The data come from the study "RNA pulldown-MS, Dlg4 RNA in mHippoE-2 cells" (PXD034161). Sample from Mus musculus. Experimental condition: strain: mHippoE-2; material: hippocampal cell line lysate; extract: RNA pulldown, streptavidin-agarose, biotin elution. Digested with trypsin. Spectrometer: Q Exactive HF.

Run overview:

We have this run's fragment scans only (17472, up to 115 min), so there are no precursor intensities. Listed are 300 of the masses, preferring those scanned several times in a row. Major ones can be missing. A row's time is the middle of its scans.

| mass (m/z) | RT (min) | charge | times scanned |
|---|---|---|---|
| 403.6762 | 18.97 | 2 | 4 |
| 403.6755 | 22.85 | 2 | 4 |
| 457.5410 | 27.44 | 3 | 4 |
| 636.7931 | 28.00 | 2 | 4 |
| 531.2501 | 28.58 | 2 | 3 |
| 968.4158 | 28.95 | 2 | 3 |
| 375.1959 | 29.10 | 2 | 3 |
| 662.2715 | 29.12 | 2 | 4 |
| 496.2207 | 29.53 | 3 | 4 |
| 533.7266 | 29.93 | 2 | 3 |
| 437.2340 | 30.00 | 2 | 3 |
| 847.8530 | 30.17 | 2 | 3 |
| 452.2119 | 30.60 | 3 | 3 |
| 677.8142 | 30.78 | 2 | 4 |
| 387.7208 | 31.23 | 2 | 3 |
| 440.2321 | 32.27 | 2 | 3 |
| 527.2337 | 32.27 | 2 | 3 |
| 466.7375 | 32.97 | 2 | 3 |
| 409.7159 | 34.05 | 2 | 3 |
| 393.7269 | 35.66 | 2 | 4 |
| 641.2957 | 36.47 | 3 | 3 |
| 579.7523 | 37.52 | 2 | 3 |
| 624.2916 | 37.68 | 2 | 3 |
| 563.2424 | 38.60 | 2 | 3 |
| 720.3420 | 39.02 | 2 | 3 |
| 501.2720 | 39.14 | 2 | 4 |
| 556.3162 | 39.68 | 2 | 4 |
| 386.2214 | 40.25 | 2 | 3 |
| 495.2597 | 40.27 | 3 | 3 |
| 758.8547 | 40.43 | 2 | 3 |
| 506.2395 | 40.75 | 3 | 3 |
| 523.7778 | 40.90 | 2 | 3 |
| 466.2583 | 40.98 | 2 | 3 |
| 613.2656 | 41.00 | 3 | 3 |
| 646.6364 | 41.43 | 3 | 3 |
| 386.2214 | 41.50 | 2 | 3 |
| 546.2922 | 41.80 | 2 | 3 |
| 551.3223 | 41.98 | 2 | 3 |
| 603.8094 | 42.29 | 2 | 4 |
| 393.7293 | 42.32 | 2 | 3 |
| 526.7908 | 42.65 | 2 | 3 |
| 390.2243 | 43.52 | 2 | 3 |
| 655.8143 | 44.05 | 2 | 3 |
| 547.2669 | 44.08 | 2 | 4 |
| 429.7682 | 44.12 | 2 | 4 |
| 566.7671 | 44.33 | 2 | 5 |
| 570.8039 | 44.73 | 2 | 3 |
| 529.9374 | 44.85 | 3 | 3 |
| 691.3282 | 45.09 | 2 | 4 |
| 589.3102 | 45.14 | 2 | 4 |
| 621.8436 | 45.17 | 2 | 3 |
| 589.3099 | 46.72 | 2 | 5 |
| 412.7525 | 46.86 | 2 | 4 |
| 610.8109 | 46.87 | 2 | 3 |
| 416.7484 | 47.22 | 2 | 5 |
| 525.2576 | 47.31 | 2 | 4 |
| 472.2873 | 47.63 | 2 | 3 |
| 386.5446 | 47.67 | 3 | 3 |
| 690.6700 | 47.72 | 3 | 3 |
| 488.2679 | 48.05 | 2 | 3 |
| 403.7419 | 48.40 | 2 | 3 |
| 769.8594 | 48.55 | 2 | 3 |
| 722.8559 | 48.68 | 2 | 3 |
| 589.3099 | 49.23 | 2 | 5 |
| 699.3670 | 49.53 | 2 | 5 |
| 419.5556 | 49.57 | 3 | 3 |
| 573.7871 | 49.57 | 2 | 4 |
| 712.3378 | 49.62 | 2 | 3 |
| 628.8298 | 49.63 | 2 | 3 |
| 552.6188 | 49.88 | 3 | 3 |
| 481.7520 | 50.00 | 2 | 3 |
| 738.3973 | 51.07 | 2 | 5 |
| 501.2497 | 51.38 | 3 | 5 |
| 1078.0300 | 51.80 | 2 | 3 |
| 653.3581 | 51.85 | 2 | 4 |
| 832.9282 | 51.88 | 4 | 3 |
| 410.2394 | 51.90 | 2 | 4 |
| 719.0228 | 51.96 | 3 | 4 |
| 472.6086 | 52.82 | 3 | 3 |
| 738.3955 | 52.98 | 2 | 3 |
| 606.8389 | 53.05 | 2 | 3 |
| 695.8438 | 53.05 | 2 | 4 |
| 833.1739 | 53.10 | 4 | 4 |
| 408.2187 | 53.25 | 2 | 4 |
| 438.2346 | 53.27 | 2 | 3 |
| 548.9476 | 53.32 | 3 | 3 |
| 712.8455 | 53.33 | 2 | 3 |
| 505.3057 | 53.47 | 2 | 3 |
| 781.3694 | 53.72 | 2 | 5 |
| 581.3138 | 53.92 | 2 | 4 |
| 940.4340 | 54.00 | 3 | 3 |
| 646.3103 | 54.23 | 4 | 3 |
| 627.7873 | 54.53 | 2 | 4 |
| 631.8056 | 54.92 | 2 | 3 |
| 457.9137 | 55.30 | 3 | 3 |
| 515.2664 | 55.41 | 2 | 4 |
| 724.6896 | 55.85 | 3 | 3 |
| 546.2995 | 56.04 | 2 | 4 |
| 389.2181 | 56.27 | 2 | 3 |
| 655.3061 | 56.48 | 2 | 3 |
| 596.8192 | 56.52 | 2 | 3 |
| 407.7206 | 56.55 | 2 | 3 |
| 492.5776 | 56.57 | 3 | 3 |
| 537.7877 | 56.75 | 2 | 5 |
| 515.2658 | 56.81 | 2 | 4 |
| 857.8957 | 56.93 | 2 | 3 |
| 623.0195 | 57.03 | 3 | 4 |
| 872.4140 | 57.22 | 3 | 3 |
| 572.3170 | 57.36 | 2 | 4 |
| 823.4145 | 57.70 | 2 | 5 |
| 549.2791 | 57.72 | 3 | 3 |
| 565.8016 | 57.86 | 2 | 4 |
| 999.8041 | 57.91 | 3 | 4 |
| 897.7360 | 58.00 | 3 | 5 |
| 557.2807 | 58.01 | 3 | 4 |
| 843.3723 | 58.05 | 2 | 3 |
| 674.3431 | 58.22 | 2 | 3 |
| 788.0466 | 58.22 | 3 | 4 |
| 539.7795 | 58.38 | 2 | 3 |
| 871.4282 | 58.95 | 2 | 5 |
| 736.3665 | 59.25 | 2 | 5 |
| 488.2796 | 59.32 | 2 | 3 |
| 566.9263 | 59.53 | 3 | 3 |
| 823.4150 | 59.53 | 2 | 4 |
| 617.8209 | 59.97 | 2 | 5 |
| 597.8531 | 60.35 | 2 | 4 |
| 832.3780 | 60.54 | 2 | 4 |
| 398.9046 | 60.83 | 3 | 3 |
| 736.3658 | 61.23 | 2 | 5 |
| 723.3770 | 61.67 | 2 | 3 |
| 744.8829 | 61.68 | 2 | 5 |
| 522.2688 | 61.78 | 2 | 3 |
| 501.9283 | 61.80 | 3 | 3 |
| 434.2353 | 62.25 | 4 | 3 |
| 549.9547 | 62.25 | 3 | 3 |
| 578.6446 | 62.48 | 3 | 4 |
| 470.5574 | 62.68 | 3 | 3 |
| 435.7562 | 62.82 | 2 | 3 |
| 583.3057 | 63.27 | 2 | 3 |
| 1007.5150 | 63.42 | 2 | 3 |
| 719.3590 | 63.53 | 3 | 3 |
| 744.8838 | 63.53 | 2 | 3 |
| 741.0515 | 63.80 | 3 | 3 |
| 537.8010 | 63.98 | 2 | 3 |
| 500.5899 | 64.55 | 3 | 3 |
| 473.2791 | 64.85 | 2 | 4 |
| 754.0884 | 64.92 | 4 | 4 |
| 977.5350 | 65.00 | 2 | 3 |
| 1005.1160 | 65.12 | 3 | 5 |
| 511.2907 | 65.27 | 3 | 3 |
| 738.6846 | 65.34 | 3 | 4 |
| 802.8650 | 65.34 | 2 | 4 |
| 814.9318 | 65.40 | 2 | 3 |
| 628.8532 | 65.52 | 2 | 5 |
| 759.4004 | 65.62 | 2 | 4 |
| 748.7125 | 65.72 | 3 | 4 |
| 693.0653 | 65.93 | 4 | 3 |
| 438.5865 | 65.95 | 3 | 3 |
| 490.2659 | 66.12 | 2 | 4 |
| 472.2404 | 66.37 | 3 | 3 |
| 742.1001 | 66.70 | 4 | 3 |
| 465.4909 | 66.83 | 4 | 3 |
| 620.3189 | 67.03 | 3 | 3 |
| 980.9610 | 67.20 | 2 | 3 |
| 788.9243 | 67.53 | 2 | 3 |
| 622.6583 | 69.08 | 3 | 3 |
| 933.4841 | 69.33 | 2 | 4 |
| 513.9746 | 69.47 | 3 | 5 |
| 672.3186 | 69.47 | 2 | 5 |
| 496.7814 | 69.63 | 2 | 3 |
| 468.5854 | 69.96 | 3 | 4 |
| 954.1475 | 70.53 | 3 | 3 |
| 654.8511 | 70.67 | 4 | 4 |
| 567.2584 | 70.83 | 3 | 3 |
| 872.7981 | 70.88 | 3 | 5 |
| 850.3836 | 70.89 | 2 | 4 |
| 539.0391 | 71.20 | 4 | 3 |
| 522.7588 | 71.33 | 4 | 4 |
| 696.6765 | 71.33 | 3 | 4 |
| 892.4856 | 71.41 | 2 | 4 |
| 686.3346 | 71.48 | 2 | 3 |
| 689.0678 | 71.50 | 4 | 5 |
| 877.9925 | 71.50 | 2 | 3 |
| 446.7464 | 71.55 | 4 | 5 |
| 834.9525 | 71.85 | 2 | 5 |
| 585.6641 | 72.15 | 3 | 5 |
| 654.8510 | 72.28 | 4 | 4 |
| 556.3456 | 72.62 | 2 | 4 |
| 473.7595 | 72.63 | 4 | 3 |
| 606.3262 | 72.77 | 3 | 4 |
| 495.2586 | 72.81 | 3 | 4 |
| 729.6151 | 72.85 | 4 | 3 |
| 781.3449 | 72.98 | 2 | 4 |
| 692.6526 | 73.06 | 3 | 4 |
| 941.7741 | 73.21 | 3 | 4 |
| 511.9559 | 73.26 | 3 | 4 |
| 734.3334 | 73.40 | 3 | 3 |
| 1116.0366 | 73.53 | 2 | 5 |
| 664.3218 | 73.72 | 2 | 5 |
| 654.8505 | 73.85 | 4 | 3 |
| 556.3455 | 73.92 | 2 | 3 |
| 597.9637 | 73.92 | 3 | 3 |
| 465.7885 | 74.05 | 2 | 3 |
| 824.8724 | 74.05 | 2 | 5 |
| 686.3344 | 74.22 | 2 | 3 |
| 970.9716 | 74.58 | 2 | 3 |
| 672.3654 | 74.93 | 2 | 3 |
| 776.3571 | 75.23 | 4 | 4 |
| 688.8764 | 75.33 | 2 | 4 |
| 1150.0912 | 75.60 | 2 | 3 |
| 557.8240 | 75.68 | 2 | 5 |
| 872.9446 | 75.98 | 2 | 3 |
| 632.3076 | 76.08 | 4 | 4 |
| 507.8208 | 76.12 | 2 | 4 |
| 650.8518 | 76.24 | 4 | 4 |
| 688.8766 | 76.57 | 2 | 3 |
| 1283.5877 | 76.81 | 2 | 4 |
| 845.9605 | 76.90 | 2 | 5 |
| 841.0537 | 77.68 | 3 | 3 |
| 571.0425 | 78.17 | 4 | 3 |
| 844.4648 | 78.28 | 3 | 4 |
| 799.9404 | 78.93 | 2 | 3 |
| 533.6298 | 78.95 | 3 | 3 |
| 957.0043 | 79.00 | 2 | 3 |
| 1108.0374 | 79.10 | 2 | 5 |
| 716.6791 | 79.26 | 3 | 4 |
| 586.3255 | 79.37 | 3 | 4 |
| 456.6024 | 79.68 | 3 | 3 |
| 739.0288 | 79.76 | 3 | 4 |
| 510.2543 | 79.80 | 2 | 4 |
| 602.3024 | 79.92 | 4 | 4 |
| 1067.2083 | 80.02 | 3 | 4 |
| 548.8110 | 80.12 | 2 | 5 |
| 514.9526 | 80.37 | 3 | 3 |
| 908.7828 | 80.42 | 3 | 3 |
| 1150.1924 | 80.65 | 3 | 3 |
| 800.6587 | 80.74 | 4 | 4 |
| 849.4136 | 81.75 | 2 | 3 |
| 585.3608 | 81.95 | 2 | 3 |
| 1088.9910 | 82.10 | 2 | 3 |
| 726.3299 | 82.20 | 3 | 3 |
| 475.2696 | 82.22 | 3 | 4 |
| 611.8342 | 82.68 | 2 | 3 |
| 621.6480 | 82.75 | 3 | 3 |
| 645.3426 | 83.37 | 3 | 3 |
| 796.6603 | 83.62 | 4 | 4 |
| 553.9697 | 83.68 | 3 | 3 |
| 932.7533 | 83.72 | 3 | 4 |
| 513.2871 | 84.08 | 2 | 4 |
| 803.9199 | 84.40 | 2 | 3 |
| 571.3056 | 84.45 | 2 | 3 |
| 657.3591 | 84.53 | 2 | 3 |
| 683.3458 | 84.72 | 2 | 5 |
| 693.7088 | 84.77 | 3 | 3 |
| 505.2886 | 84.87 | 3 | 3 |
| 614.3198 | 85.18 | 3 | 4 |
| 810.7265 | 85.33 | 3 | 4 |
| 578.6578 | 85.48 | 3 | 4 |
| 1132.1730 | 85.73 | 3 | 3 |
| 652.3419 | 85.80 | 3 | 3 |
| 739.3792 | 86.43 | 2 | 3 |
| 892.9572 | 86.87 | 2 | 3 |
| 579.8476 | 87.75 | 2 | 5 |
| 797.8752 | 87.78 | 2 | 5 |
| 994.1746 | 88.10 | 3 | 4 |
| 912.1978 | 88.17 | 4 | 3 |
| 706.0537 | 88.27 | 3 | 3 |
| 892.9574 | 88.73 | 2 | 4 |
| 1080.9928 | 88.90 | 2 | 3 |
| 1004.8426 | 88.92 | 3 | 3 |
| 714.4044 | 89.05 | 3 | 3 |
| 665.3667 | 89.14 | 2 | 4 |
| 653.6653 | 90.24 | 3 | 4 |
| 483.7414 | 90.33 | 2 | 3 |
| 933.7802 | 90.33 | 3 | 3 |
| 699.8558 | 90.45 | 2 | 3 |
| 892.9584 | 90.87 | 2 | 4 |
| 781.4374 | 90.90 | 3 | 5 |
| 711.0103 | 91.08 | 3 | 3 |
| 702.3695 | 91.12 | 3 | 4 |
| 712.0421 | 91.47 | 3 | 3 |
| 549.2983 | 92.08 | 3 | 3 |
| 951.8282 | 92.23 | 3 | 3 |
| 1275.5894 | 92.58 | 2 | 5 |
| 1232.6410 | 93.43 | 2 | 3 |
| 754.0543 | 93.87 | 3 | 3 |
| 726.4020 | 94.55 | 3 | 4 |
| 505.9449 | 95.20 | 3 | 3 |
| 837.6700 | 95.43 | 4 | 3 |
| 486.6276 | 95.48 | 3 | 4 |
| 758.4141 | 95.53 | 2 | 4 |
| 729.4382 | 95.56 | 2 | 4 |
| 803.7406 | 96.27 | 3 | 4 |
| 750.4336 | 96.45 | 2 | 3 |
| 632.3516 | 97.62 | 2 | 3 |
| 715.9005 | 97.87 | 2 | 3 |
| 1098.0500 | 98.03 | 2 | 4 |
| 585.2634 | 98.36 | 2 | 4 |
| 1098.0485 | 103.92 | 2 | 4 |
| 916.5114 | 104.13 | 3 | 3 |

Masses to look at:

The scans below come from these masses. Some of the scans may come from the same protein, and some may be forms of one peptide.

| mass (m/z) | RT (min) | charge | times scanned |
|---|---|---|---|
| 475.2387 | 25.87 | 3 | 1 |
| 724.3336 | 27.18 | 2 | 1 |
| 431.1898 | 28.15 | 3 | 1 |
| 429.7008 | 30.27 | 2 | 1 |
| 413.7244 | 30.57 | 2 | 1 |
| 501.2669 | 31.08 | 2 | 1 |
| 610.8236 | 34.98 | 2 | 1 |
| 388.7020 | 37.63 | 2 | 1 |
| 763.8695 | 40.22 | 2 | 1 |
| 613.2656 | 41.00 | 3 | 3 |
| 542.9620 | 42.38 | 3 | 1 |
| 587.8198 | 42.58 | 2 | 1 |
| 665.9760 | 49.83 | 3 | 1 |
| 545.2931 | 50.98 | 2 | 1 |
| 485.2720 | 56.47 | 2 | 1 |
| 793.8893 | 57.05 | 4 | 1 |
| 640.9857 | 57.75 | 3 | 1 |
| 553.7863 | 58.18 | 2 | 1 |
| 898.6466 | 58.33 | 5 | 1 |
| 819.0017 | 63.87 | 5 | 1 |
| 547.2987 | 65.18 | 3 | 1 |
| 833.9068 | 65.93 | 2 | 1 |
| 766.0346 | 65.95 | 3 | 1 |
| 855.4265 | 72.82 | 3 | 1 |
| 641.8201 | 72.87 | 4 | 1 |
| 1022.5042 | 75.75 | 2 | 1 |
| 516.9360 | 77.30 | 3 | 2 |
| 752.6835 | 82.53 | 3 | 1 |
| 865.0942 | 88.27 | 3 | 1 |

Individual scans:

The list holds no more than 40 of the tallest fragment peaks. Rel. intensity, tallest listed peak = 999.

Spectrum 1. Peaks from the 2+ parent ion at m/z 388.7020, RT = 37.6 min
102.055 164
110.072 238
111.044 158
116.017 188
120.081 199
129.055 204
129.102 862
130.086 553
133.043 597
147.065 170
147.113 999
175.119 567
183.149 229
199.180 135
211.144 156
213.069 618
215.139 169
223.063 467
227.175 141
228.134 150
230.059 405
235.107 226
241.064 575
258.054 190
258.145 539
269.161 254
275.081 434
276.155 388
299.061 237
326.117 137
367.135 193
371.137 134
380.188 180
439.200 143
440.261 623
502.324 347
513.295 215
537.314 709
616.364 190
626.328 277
Proposed peptide: unassigned

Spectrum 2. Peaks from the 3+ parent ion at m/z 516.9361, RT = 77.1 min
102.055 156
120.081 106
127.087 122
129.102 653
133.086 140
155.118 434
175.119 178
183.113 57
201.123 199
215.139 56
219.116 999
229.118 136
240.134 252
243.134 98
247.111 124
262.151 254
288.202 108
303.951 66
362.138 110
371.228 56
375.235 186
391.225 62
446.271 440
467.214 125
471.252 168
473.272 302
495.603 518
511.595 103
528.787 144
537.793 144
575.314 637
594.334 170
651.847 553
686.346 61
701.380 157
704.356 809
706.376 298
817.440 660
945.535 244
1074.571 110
Proposed peptide: M[Oxidation]VDLEKLEEALSR (0.99)
Fragment annotation: Imm-E 102.055; y1 175.119; b2-CH4SO 183.113; internal-LS 201.123; internal-LE-CO 215.139; a2 219.116; internal-DL 229.118; internal-LE 243.134; b2 247.111; y2 262.151; b3 362.138; internal-LEK 371.228; y3 375.235; y4 446.271; y8 2+ 473.272; parent-CH4SO 3+ 495.603; y9-H2O 2+ 528.787; y9 2+ 537.793; y5 575.314; y10 2+ 594.334; y11 2+ 651.847; y6-H2O 686.346; y12 2+ 701.380; y6 704.356; y7 817.440; y8 945.535; y9 1074.571

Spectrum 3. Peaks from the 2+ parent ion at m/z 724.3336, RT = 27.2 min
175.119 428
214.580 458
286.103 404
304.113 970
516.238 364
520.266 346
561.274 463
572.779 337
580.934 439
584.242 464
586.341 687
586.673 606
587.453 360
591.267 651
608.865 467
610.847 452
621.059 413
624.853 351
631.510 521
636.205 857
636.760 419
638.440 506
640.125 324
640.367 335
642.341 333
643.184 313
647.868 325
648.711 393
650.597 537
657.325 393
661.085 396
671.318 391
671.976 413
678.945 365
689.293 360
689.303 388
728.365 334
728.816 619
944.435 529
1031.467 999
Proposed peptide: TSDLSSEAHC[Carbamidomethyl]GKR (0.99)
Fragment annotation: y1 175.119; b3-H2O 286.103; b3 304.113; y9 2+ 516.238; y4 520.266; y10 2+ 572.779; b6 591.267; y5 657.325; y6 728.365; y8 944.435; y9 1031.467

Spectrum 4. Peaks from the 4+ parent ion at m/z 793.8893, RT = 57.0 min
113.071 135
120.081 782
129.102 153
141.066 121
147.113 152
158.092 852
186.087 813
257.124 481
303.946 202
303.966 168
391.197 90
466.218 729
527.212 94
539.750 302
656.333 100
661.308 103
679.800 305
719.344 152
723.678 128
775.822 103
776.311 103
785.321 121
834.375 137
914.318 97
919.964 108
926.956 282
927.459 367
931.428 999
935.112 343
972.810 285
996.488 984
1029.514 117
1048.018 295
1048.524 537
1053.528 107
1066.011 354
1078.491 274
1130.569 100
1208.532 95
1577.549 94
Proposed peptide: NAAIENDSVKPTRPSSNAIEFPDANC[Carbamidomethyl]AGVK (0.90)
Fragment annotation: Imm-F 120.081; y1-H2O 129.102; y1 147.113; a2 158.092; b2 186.087; b3 257.124; y9 2+ 466.218; y10 2+ 539.750; y7 719.344; y8 834.375; b18 2+ 926.956; b18 2+ isotope 927.459; y9 931.428; y26 3+ 935.112; y27 3+ 972.810; y28 3+ 996.488; b20 2+ 1048.018; b20 2+ isotope 1048.524; y20 2+ 1066.011; y10 1078.491

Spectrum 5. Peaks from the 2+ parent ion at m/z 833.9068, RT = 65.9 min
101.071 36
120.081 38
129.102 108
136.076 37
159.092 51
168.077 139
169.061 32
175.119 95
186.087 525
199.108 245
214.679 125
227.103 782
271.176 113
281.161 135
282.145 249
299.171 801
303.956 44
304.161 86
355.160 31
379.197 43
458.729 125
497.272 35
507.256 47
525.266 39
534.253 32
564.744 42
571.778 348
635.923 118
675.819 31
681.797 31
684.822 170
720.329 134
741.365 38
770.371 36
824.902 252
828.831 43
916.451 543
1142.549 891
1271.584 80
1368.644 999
Proposed peptide: QGLPEPEPVWTEER (0.99)
Fragment annotation: a1 101.071; Imm-W 159.092; b2-H2O 168.077; b2-NH3 169.061; y1 175.119; b2 186.087; internal-PE-CO 199.108; internal-PE 227.103; a3 271.176; b3-H2O 281.161; b3-NH3 282.145; b3 299.171; y2 304.161; b4-NH3 379.197; y7 2+ 458.729; a5 497.272; b5-H2O 507.256; b5 525.266; y4 534.253; y9 2+ 571.778; y11-H2O 2+ 675.819; y11 2+ 684.822; y5 720.329; y12 2+ 741.365; parent-H2O 2+ 824.902; y7 916.451; y9 1142.549; y10 1271.584; y11 1368.644

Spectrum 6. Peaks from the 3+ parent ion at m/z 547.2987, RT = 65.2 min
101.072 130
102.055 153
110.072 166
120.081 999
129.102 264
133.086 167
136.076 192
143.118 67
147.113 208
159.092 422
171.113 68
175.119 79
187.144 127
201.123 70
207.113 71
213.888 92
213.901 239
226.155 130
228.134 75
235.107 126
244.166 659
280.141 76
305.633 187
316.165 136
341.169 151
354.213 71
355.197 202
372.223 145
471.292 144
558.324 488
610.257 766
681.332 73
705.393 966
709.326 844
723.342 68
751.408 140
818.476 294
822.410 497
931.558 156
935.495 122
Proposed peptide: AAHSNEVLIFSVQPK (0.99)
Fragment annotation: Imm-Q 101.072; Imm-E 102.055; Imm-H 110.072; Imm-F 120.081; y1-H2O 129.102; y1 147.113; internal-FS-CO 207.113; y2-H2O 226.155; internal-VQ 228.134; internal-FS 235.107; y2 244.166; b3 280.141; b6 2+ 305.633; y3-H2O 354.213; y3-NH3 355.197; y3 372.223; y4 471.292; y5 558.324; b6 610.257; a7 681.332; y6 705.393; b7 709.326; y7 818.476; b8 822.410; y8 931.558; b9 935.495

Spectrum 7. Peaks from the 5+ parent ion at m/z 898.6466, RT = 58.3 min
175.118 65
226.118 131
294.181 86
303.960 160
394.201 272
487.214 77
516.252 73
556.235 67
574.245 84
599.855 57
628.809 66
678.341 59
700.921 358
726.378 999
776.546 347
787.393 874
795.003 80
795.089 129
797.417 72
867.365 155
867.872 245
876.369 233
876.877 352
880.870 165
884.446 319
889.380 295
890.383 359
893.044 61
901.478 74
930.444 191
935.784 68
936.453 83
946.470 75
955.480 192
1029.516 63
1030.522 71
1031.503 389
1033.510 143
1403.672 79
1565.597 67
Proposed peptide: unidentified

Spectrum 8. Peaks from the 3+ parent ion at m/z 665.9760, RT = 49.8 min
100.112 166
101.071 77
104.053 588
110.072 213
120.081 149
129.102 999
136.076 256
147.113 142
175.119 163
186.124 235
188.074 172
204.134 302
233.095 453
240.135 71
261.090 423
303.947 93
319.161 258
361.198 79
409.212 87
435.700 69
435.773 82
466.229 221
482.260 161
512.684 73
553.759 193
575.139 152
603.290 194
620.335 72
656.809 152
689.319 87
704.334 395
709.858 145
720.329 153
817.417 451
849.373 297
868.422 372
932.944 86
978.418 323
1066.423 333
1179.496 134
Proposed peptide: no peptide assigned

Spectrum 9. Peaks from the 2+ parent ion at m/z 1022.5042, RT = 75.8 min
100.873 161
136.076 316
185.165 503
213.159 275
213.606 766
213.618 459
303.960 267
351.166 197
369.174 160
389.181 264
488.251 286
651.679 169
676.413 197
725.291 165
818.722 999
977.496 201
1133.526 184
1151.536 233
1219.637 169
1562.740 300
Proposed peptide: [Gln->pyro-Glu]-QKELGNGDIEGEDAFLLGR (0.90)
Fragment annotation: b3-H2O 351.166; b3 369.174; y6 676.413; y9 977.496; y11 1219.637; y15 1562.740

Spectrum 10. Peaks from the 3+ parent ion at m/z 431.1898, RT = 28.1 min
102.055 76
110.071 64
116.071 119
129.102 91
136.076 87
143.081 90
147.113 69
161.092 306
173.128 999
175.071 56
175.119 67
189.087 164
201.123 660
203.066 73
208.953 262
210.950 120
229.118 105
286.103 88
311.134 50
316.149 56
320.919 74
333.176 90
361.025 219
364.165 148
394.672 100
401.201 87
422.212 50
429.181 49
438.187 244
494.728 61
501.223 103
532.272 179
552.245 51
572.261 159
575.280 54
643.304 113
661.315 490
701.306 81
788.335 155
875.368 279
Against scan 3, this peptide measures about 156.11 Da lighter. Shifted by that mass: that scan's y4 to 364.165 (y3 here), y5 to 501.223 (y4 here), y6 to 572.261 (y5 here), y8 to 788.335 (y7 here), y9 to 875.368 (y8 here).
Proposed peptide: TSDLSSEAHC[Carbamidomethyl]GK (0.99)
Fragment annotation: Imm-E 102.055; Imm-H 110.071; y1-H2O 129.102; y1 147.113; a2 161.092; b2 189.087; b3-H2O 286.103; internal-SDL 316.149; y3 364.165; y7 2+ 394.672; y8-H2O 2+ 429.181; y8 2+ 438.187; y9 2+ 494.728; y4 501.223; y10 2+ 552.245; y5 572.261; y6 701.306; y7 788.335; y8 875.368

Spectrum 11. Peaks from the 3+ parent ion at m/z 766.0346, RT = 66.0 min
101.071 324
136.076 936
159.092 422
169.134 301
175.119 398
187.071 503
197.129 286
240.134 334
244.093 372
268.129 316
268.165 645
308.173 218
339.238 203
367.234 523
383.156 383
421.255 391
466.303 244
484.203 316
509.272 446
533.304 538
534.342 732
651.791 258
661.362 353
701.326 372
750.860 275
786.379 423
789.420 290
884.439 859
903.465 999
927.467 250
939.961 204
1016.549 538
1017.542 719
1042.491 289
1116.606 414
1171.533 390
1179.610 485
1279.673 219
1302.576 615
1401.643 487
Proposed peptide: EGVDQPVAVVMEDSSQHEALR (0.99)
Fragment annotation: Imm-Q 101.071; y1 175.119; b2 187.071; b3-H2O 268.129; internal-PVA 268.165; internal-PVAV 367.234; b4-H2O 383.156; internal-PVAVV 466.303; y11 2+ 651.791; y12 2+ 701.326; y13 2+ 750.860; y14 2+ 786.379; y16 2+ 884.439; y8 927.467; y17-NH3 2+ 939.961; y9 1042.491; y10 1171.533; y11 1302.576; y12 1401.643
Looks chimeric with: IGHLLPEEQVYLNQQSGTIR [z=3] - b3 308.173; b4 421.255; y5 533.304; b5 534.342; y6 661.362; y7 789.420; y8 903.465; y9 1016.549; b9 1017.542; b10 1116.606; y10 1179.610; b11 1279.673

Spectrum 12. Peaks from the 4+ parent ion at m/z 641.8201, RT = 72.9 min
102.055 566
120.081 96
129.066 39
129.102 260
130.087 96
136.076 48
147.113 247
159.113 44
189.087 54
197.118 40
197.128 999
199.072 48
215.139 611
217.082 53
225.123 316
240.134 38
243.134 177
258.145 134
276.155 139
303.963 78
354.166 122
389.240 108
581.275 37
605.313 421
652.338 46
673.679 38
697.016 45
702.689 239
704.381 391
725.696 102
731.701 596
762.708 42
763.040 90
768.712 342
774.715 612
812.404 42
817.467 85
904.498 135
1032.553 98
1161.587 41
Proposed peptide: ELESSEDRLDKTEQSLVSELEK (0.99)
Fragment annotation: a1 102.055; y1-H2O 129.102; y1-NH3 130.087; y1 147.113; internal-ES-CO 189.087; internal-ES-H2O 199.072; a2 215.139; internal-ES 217.082; b2-H2O 225.123; b2 243.134; y2-H2O 258.145; y2 276.155; b3-H2O 354.166; y3 389.240; y5 605.313; y17 3+ 673.679; y18 3+ 702.689; y6 704.381; y19 3+ 731.701; y20 3+ 774.715; y21 3+ 812.404; y7 817.467; y8 904.498; y9 1032.553

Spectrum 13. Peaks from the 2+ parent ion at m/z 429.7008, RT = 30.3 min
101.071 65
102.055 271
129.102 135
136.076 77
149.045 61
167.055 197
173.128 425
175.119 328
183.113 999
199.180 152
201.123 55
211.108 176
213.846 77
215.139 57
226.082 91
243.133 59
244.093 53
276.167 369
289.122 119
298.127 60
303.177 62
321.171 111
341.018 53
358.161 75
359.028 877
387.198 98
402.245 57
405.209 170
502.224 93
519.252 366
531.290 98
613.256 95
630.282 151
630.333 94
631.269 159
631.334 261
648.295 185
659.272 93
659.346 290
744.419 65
Proposed peptide: [Gln->pyro-Glu]-QVENETR (0.99)
Fragment annotation: Imm-Q 101.071; Imm-E 102.055; y1 175.119; a2 183.113; b2 211.108; internal-EN-H2O 226.082; internal-EN 244.093; y2 276.167; y3-H2O 387.198; y3 405.209; y4-NH3 502.224; y4 519.252; y5-H2O 630.282; y5-NH3 631.269; y5 648.295

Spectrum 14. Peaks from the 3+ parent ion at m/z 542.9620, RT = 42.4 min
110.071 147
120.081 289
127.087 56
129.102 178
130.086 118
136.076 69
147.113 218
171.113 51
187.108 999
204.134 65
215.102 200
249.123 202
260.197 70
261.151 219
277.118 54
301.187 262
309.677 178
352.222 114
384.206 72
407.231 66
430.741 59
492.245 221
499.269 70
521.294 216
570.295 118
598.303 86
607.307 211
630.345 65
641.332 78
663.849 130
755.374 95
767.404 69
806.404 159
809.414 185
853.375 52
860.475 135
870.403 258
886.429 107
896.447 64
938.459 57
Proposed peptide: RIHNPLEHSELPGK (0.99)
Fragment annotation: Imm-H 110.071; b2-NH3 2+ 127.087; y1-H2O 129.102; y1-NH3 130.086; y1 147.113; y2-NH3 187.108; y2 204.134; b4 2+ 261.151; y3 301.187; b5 2+ 309.677; y7 2+ 384.206; b7 2+ 430.741; b8 2+ 499.269; b4 521.294; b10-H2O 2+ 598.303; b10 2+ 607.307; y6 630.345; b11 2+ 663.849; y7 767.404; b7 860.475; y8 896.447

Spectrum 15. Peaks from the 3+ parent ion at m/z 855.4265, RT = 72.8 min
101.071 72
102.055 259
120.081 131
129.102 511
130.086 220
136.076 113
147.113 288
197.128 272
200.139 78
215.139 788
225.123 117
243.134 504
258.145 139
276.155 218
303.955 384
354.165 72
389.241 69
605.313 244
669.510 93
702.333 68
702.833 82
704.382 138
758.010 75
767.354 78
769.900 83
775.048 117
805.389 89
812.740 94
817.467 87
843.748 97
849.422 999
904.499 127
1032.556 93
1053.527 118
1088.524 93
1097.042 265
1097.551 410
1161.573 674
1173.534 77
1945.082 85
The same neutral mass as scan 12, at another charge and at about the same time. Recurring here: that scan's y1, y2, y3, y5, y6, y7, y8 and y9.
Proposed peptide: ELESSEDRLDKTEQSLVSELEK (0.99)
Fragment annotation: Imm-Q 101.071; a1 102.055; y1-H2O 129.102; y1-NH3 130.086; y1 147.113; a2 215.139; b2-H2O 225.123; b2 243.134; y2-H2O 258.145; y2 276.155; b3-H2O 354.165; y3 389.241; y5 605.313; b12 2+ 702.333; b12 2+ isotope 702.833; y6 704.382; y7 817.467; parent-H2O 3+ 849.422; y8 904.499; y9 1032.556; y18 2+ 1053.527; b19 2+ 1088.524; y19 2+ 1097.042; y19 2+ isotope 1097.551; y20 2+ 1161.573

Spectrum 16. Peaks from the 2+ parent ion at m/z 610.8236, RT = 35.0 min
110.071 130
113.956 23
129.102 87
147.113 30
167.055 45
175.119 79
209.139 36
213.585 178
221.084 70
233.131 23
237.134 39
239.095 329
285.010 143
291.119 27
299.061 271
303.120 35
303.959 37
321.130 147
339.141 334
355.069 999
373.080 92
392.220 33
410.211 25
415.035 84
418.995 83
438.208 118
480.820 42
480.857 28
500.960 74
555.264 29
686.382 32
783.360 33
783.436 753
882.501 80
Proposed peptide: NSHVPPAETIR (0.90)
Fragment annotation: Imm-H 110.071; y1 175.119; b3-H2O 321.130; b3 339.141; y7 2+ 392.220; a4 410.211; b4 438.208; y6 686.382; y7 783.436; y8 882.501

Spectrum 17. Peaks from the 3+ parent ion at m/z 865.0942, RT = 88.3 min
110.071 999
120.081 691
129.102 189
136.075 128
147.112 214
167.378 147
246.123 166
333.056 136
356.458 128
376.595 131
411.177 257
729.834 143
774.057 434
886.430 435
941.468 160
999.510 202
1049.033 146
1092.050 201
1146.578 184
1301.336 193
Proposed peptide: SWHSLTPVSSDHLFLFGGFTTEK (0.90)
Fragment annotation: Imm-H 110.071; Imm-F 120.081; y1-H2O 129.102; y1 147.112; a2 246.123; b3 411.177; y21 3+ 774.057; y8 886.430; y17 2+ 941.468; y9 999.510; y20 2+ 1092.050; y10 1146.578

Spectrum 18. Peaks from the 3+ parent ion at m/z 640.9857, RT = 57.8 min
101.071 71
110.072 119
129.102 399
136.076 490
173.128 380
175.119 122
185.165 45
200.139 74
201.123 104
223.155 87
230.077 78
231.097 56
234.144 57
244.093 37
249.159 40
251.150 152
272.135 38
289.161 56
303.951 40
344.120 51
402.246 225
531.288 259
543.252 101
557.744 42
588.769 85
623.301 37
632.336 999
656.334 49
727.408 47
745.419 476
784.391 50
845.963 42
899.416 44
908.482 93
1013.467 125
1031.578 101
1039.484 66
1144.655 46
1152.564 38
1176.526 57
Proposed peptide: AKNNDLQDNYLTELNR (0.99)
Fragment annotation: Imm-Q 101.071; Imm-Y 136.076; y1 175.119; b2 200.139; internal-ND 230.077; internal-TE 231.097; internal-QD 244.093; y2 289.161; internal-NND 344.120; y3 402.246; y4 531.288; b5 543.252; b10 2+ 588.769; y5 632.336; b6 656.334; y6-H2O 727.408; y6 745.419; b7 784.391; b8 899.416; y7 908.482; b9 1013.467; b10 1176.526

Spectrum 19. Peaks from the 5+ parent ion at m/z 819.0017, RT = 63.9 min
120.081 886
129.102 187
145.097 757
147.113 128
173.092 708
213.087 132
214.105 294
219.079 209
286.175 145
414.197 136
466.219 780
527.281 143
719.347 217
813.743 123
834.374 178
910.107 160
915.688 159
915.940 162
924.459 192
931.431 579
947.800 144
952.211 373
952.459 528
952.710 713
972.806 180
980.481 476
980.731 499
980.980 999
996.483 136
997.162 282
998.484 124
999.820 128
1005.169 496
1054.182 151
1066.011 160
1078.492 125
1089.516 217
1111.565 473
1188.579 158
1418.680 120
Compared with scan 4, this peptide measures about 918.44 Da heavier. Recurring here: scan 4's y7, y8, y9, y9 2+, y10, y20 2+, y27 3+ and y28 3+.
Proposed peptide: TALFENDKNAAIENDSVKPTRPSSNAIEFPDANC[Carbamidomethyl]AGVK (0.90)
Fragment annotation: Imm-F 120.081; y1-H2O 129.102; a2 145.097; y1 147.113; b2 173.092; internal-PD 213.087; b3 286.175; y9 2+ 466.219; y7 719.347; y8 834.374; b26 3+ 924.459; y9 931.431; y27 3+ 972.806; b18 2+ 980.980; y28 3+ 996.483; b28 3+ 1005.169; b29 3+ 1054.182; y20 2+ 1066.011; y10 1078.492

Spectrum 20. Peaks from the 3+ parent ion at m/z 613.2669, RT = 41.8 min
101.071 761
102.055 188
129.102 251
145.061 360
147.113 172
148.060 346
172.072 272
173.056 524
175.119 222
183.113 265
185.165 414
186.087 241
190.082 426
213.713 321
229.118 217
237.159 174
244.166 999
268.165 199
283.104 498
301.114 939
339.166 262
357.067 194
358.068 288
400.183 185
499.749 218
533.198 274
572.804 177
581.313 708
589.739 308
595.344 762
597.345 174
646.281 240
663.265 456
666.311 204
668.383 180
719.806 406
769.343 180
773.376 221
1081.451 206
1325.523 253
Proposed peptide: no reliable match

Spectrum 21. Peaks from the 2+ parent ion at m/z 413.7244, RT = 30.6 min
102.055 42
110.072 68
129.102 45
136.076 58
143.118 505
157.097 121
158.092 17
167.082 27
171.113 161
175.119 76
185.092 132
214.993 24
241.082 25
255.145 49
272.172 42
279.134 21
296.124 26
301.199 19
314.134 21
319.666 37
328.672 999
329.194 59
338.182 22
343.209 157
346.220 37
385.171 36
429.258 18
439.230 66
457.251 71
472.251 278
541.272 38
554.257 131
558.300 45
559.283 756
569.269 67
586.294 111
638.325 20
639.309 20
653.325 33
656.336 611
Proposed peptide: AVPSEAPR (0.99)
Fragment annotation: Imm-E 102.055; a2 143.118; internal-PS-CO 157.097; y1-NH3 158.092; internal-PS-H2O 167.082; b2 171.113; y1 175.119; internal-PS 185.092; y2-NH3 255.145; y2 272.172; internal-PSE-H2O 296.124; internal-PSE 314.134; y6-H2O 2+ 319.666; y6 2+ 328.672; y3 343.209; internal-PSEA 385.171; y4 472.251; y5-H2O 541.272; y5 559.283; y6-H2O 638.325; y6-NH3 639.309; y6 656.336
Looks chimeric with: RTAQEVDTYR [z=3] - b3 329.194; y2 338.182; y3 439.230; b4 457.251; y4 554.257; b5 586.294; y5 653.325

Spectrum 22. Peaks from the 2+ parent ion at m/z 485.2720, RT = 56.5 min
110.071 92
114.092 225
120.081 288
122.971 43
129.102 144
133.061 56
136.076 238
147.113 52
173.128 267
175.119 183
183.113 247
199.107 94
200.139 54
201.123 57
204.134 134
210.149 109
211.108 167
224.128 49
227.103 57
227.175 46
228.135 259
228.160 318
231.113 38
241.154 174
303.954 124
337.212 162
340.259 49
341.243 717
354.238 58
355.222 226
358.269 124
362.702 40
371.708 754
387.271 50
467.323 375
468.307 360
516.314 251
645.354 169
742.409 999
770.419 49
Proposed peptide: LNPEELVR (0.99)
Fragment annotation: y1 175.119; a2 200.139; b2-NH3 211.108; b2 228.135; y6-H2O 2+ 362.702; y6 2+ 371.708; y3 387.271; y4 516.314; y5 645.354; y6 742.409

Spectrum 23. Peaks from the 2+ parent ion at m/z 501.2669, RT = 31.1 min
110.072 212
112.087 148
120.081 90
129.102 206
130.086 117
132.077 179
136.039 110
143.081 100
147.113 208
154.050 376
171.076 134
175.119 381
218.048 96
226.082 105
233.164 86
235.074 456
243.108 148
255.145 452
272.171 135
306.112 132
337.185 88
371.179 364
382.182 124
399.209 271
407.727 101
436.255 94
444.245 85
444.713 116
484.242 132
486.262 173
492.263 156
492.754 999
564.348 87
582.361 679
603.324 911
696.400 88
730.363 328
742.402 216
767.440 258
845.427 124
Proposed peptide: NQRPFSPR (0.99)
Fragment annotation: Imm-R-NH3 112.087; Imm-F 120.081; y1 175.119; b2-NH3 226.082; b2 243.108; y2-NH3 255.145; y2 272.171; b3-NH3 382.182; b3 399.209; y7 2+ 444.245; parent-H2O 2+ 492.263; parent-NH3 2+ 492.754; y5 603.324; b6 730.363; y6-NH3 742.402
Looks chimeric with: SM[Oxidation]ANPPAAVK [z=2] - y1 147.113; b2 235.074; b3 306.112; y6 582.361; y7 696.400; y8 767.440

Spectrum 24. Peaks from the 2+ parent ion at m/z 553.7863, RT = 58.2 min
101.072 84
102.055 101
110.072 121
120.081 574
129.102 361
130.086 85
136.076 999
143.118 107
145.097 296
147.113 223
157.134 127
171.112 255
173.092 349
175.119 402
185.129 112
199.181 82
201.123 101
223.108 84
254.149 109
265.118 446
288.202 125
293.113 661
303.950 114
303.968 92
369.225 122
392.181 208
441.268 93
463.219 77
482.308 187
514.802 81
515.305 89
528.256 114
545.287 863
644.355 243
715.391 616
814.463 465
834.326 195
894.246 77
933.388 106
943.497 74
Proposed peptide: YEVAVPLC[Carbamidomethyl]R (0.99)
Fragment annotation: Imm-E 102.055; Imm-Y 136.076; internal-VA-CO 143.118; internal-VA 171.112; y1 175.119; a2 265.118; b2 293.113; b3 392.181; b4 463.219; y4-NH3 528.256; y4 545.287; y5 644.355; y6 715.391; y7 814.463; y8 943.497

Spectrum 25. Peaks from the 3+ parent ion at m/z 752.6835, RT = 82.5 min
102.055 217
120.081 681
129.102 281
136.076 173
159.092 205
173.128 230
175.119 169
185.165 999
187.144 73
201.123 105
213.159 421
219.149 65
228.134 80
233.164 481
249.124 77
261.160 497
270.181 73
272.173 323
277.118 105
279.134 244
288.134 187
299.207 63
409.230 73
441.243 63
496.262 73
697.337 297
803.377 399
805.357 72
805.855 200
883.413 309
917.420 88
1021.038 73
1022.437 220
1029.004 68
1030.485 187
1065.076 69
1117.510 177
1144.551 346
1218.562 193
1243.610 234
Proposed peptide: VLGTFEFDETSFWNSSHPR (0.99)
Fragment annotation: Imm-E 102.055; Imm-F 120.081; Imm-W 159.092; y1 175.119; a2 185.165; b2 213.159; internal-TF 249.124; b3 270.181; y2 272.173; internal-FE 277.118; y3 409.230; y4 496.262; y6 697.337; y13 2+ 805.357; y7 883.413; y17 2+ 1022.437; y8 1030.485; y9 1117.510; y10 1218.562

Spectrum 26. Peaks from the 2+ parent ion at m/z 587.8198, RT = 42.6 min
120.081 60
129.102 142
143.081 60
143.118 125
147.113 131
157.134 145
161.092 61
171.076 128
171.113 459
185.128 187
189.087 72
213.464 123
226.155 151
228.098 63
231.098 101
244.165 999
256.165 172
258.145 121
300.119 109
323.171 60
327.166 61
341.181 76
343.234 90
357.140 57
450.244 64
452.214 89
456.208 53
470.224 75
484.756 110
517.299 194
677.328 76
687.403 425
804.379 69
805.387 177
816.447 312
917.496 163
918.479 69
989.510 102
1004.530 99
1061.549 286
Proposed peptide: LGSTEVASSVPK (0.99)
Fragment annotation: y1-H2O 129.102; a2 143.118; y1 147.113; internal-ST-CO 161.092; internal-ST-H2O 171.076; b2 171.113; internal-ST 189.087; y2-H2O 226.155; internal-TE 231.098; y2 244.165; b3 258.145; b4-H2O 341.181; y3 343.234; y9-H2O 2+ 450.244; b5-H2O 470.224; y5 517.299; y7 687.403; y8 816.447; y9 917.496; y10 1004.530; y11 1061.549

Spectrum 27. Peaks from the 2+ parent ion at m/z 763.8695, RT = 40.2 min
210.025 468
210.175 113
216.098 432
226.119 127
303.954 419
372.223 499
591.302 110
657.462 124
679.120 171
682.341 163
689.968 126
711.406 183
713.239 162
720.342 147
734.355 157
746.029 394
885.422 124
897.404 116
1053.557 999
Proposed peptide: SQEEPGSTPEIPQK (0.90)
Fragment annotation: b2 216.098; internal-PQ 226.119; y3 372.223; y6 711.406; y10 1053.557

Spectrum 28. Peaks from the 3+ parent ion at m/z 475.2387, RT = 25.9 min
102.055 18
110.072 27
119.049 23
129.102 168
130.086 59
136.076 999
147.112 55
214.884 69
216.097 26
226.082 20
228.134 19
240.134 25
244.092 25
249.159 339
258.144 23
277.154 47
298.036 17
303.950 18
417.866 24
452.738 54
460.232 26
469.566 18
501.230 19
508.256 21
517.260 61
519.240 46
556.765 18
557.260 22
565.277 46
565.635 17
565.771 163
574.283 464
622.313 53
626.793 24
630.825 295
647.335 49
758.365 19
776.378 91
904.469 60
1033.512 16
Proposed peptide: YLNEKEKENEK (0.99)
Fragment annotation: Imm-E 102.055; y1-H2O 129.102; y1-NH3 130.086; Imm-Y 136.076; y1 147.112; internal-NE-CO 216.097; internal-NE-H2O 226.082; internal-LN 228.134; internal-NE 244.092; a2 249.159; y2-H2O 258.144; b2 277.154; y7 2+ 452.738; parent-NH3 3+ 469.566; y4-H2O 501.230; y8-H2O 2+ 508.256; y8 2+ 517.260; y4 519.240; y9-H2O 2+ 565.277; b9-H2O 2+ 565.771; y9 2+ 574.283; y10-NH3 2+ 622.313; y10 2+ 630.825; y5 647.335; y6-H2O 758.365; y6 776.378; y7 904.469; y8 1033.512

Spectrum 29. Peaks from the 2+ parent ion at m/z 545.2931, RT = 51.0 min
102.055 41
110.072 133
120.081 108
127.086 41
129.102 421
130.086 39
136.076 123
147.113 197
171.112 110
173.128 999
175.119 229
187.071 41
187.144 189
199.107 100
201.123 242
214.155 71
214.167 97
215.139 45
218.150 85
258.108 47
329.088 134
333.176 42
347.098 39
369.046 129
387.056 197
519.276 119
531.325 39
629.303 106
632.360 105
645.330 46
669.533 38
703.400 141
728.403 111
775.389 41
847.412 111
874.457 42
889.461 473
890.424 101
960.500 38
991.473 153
Proposed peptide: SLGEALSVDAK (0.99)
Fragment annotation: Imm-E 102.055; y1-H2O 129.102; y1-NH3 130.086; y1 147.113; internal-LG 171.112; a2 173.128; internal-GE 187.071; b2 201.123; y2 218.150; internal-GEA 258.108; y3 333.176; y5 519.276; y6 632.360; y7 703.400; y9 889.461

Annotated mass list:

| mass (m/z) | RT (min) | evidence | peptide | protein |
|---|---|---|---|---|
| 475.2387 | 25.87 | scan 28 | YLNEKEKENEK | Luzp1 |
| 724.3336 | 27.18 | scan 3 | TSDLSSEAHC[Carbamidomethyl]GKR | Luzp1 |
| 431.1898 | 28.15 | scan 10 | TSDLSSEAHC[Carbamidomethyl]GK | Luzp1 |
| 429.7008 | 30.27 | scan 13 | [Gln->pyro-Glu]-QVENETR | Luzp1 |
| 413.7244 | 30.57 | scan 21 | AVPSEAPR | Luzp1 |
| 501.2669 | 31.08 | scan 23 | NQRPFSPR | Luzp1 |
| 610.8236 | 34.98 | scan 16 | NSHVPPAETIR | Luzp1 |
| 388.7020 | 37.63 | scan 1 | unassigned | - |
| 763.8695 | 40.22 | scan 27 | SQEEPGSTPEIPQK | Arhgap31 |
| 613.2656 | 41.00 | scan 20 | unassigned | - |
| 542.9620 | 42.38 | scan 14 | RIHNPLEHSELPGK | Luzp1 |
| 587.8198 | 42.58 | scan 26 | LGSTEVASSVPK | Ythdf2 |
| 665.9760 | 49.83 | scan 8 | unassigned | - |
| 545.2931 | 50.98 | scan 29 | SLGEALSVDAK | Cmtr2 |
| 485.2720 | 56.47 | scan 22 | LNPEELVR | Klc3 |
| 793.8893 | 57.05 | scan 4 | NAAIENDSVKPTRPSSNAIEFPDANC[Carbamidomethyl]AGVK | Luzp1 |
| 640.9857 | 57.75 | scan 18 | AKNNDLQDNYLTELNR | Luzp1 |
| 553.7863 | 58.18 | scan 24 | YEVAVPLC[Carbamidomethyl]R | Klc3 |
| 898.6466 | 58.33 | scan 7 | unassigned | - |
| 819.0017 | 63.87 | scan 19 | TALFENDKNAAIENDSVKPTRPSSNAIEFPDANC[Carbamidomethyl]AGVK | Luzp1 |
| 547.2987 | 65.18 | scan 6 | AAHSNEVLIFSVQPK | Klhdc2 |
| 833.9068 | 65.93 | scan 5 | QGLPEPEPVWTEER | Luzp1 |
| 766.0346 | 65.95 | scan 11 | EGVDQPVAVVMEDSSQHEALR | Luzp1 |
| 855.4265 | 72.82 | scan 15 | ELESSEDRLDKTEQSLVSELEK | Luzp1 |
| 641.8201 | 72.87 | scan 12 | ELESSEDRLDKTEQSLVSELEK | Luzp1 |
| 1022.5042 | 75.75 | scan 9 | [Gln->pyro-Glu]-QKELGNGDIEGEDAFLLGR | Luzp1 |
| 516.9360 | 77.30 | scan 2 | M[Oxidation]VDLEKLEEALSR | Luzp1 |
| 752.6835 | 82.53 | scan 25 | VLGTFEFDETSFWNSSHPR | Klhdc2 |
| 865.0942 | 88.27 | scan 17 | SWHSLTPVSSDHLFLFGGFTTEK | Klhdc2 |

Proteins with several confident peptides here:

- Scans 2, 3, 4, 5, 9, 10, 11, 12, 13, 14, 15, 16, 18, 19, 21, 23 and 28: 16 peptides of Leucine zipper protein 1 (Luzp1, Q8R4U7). These scans cover residues 117-129, 164-185, 199-209, 267-273, 318-333, 351-369, 531-543, 626-646, 703-748, 809-816, 891-901 and 1030-1057 of its 1068 residues.
- Scans 6, 17 and 25: 3 peptides of Kelch domain-containing protein 2 (Klhdc2, Q4G5Y1). These scans cover residues 171-189, 269-291 and 348-362 of its 406 residues.
- Scans 22 and 24: 2 peptides of Kinesin light chain 3 (Klc3, Q91W40). These scans cover residues 18-25 and 223-231 of its 508 residues.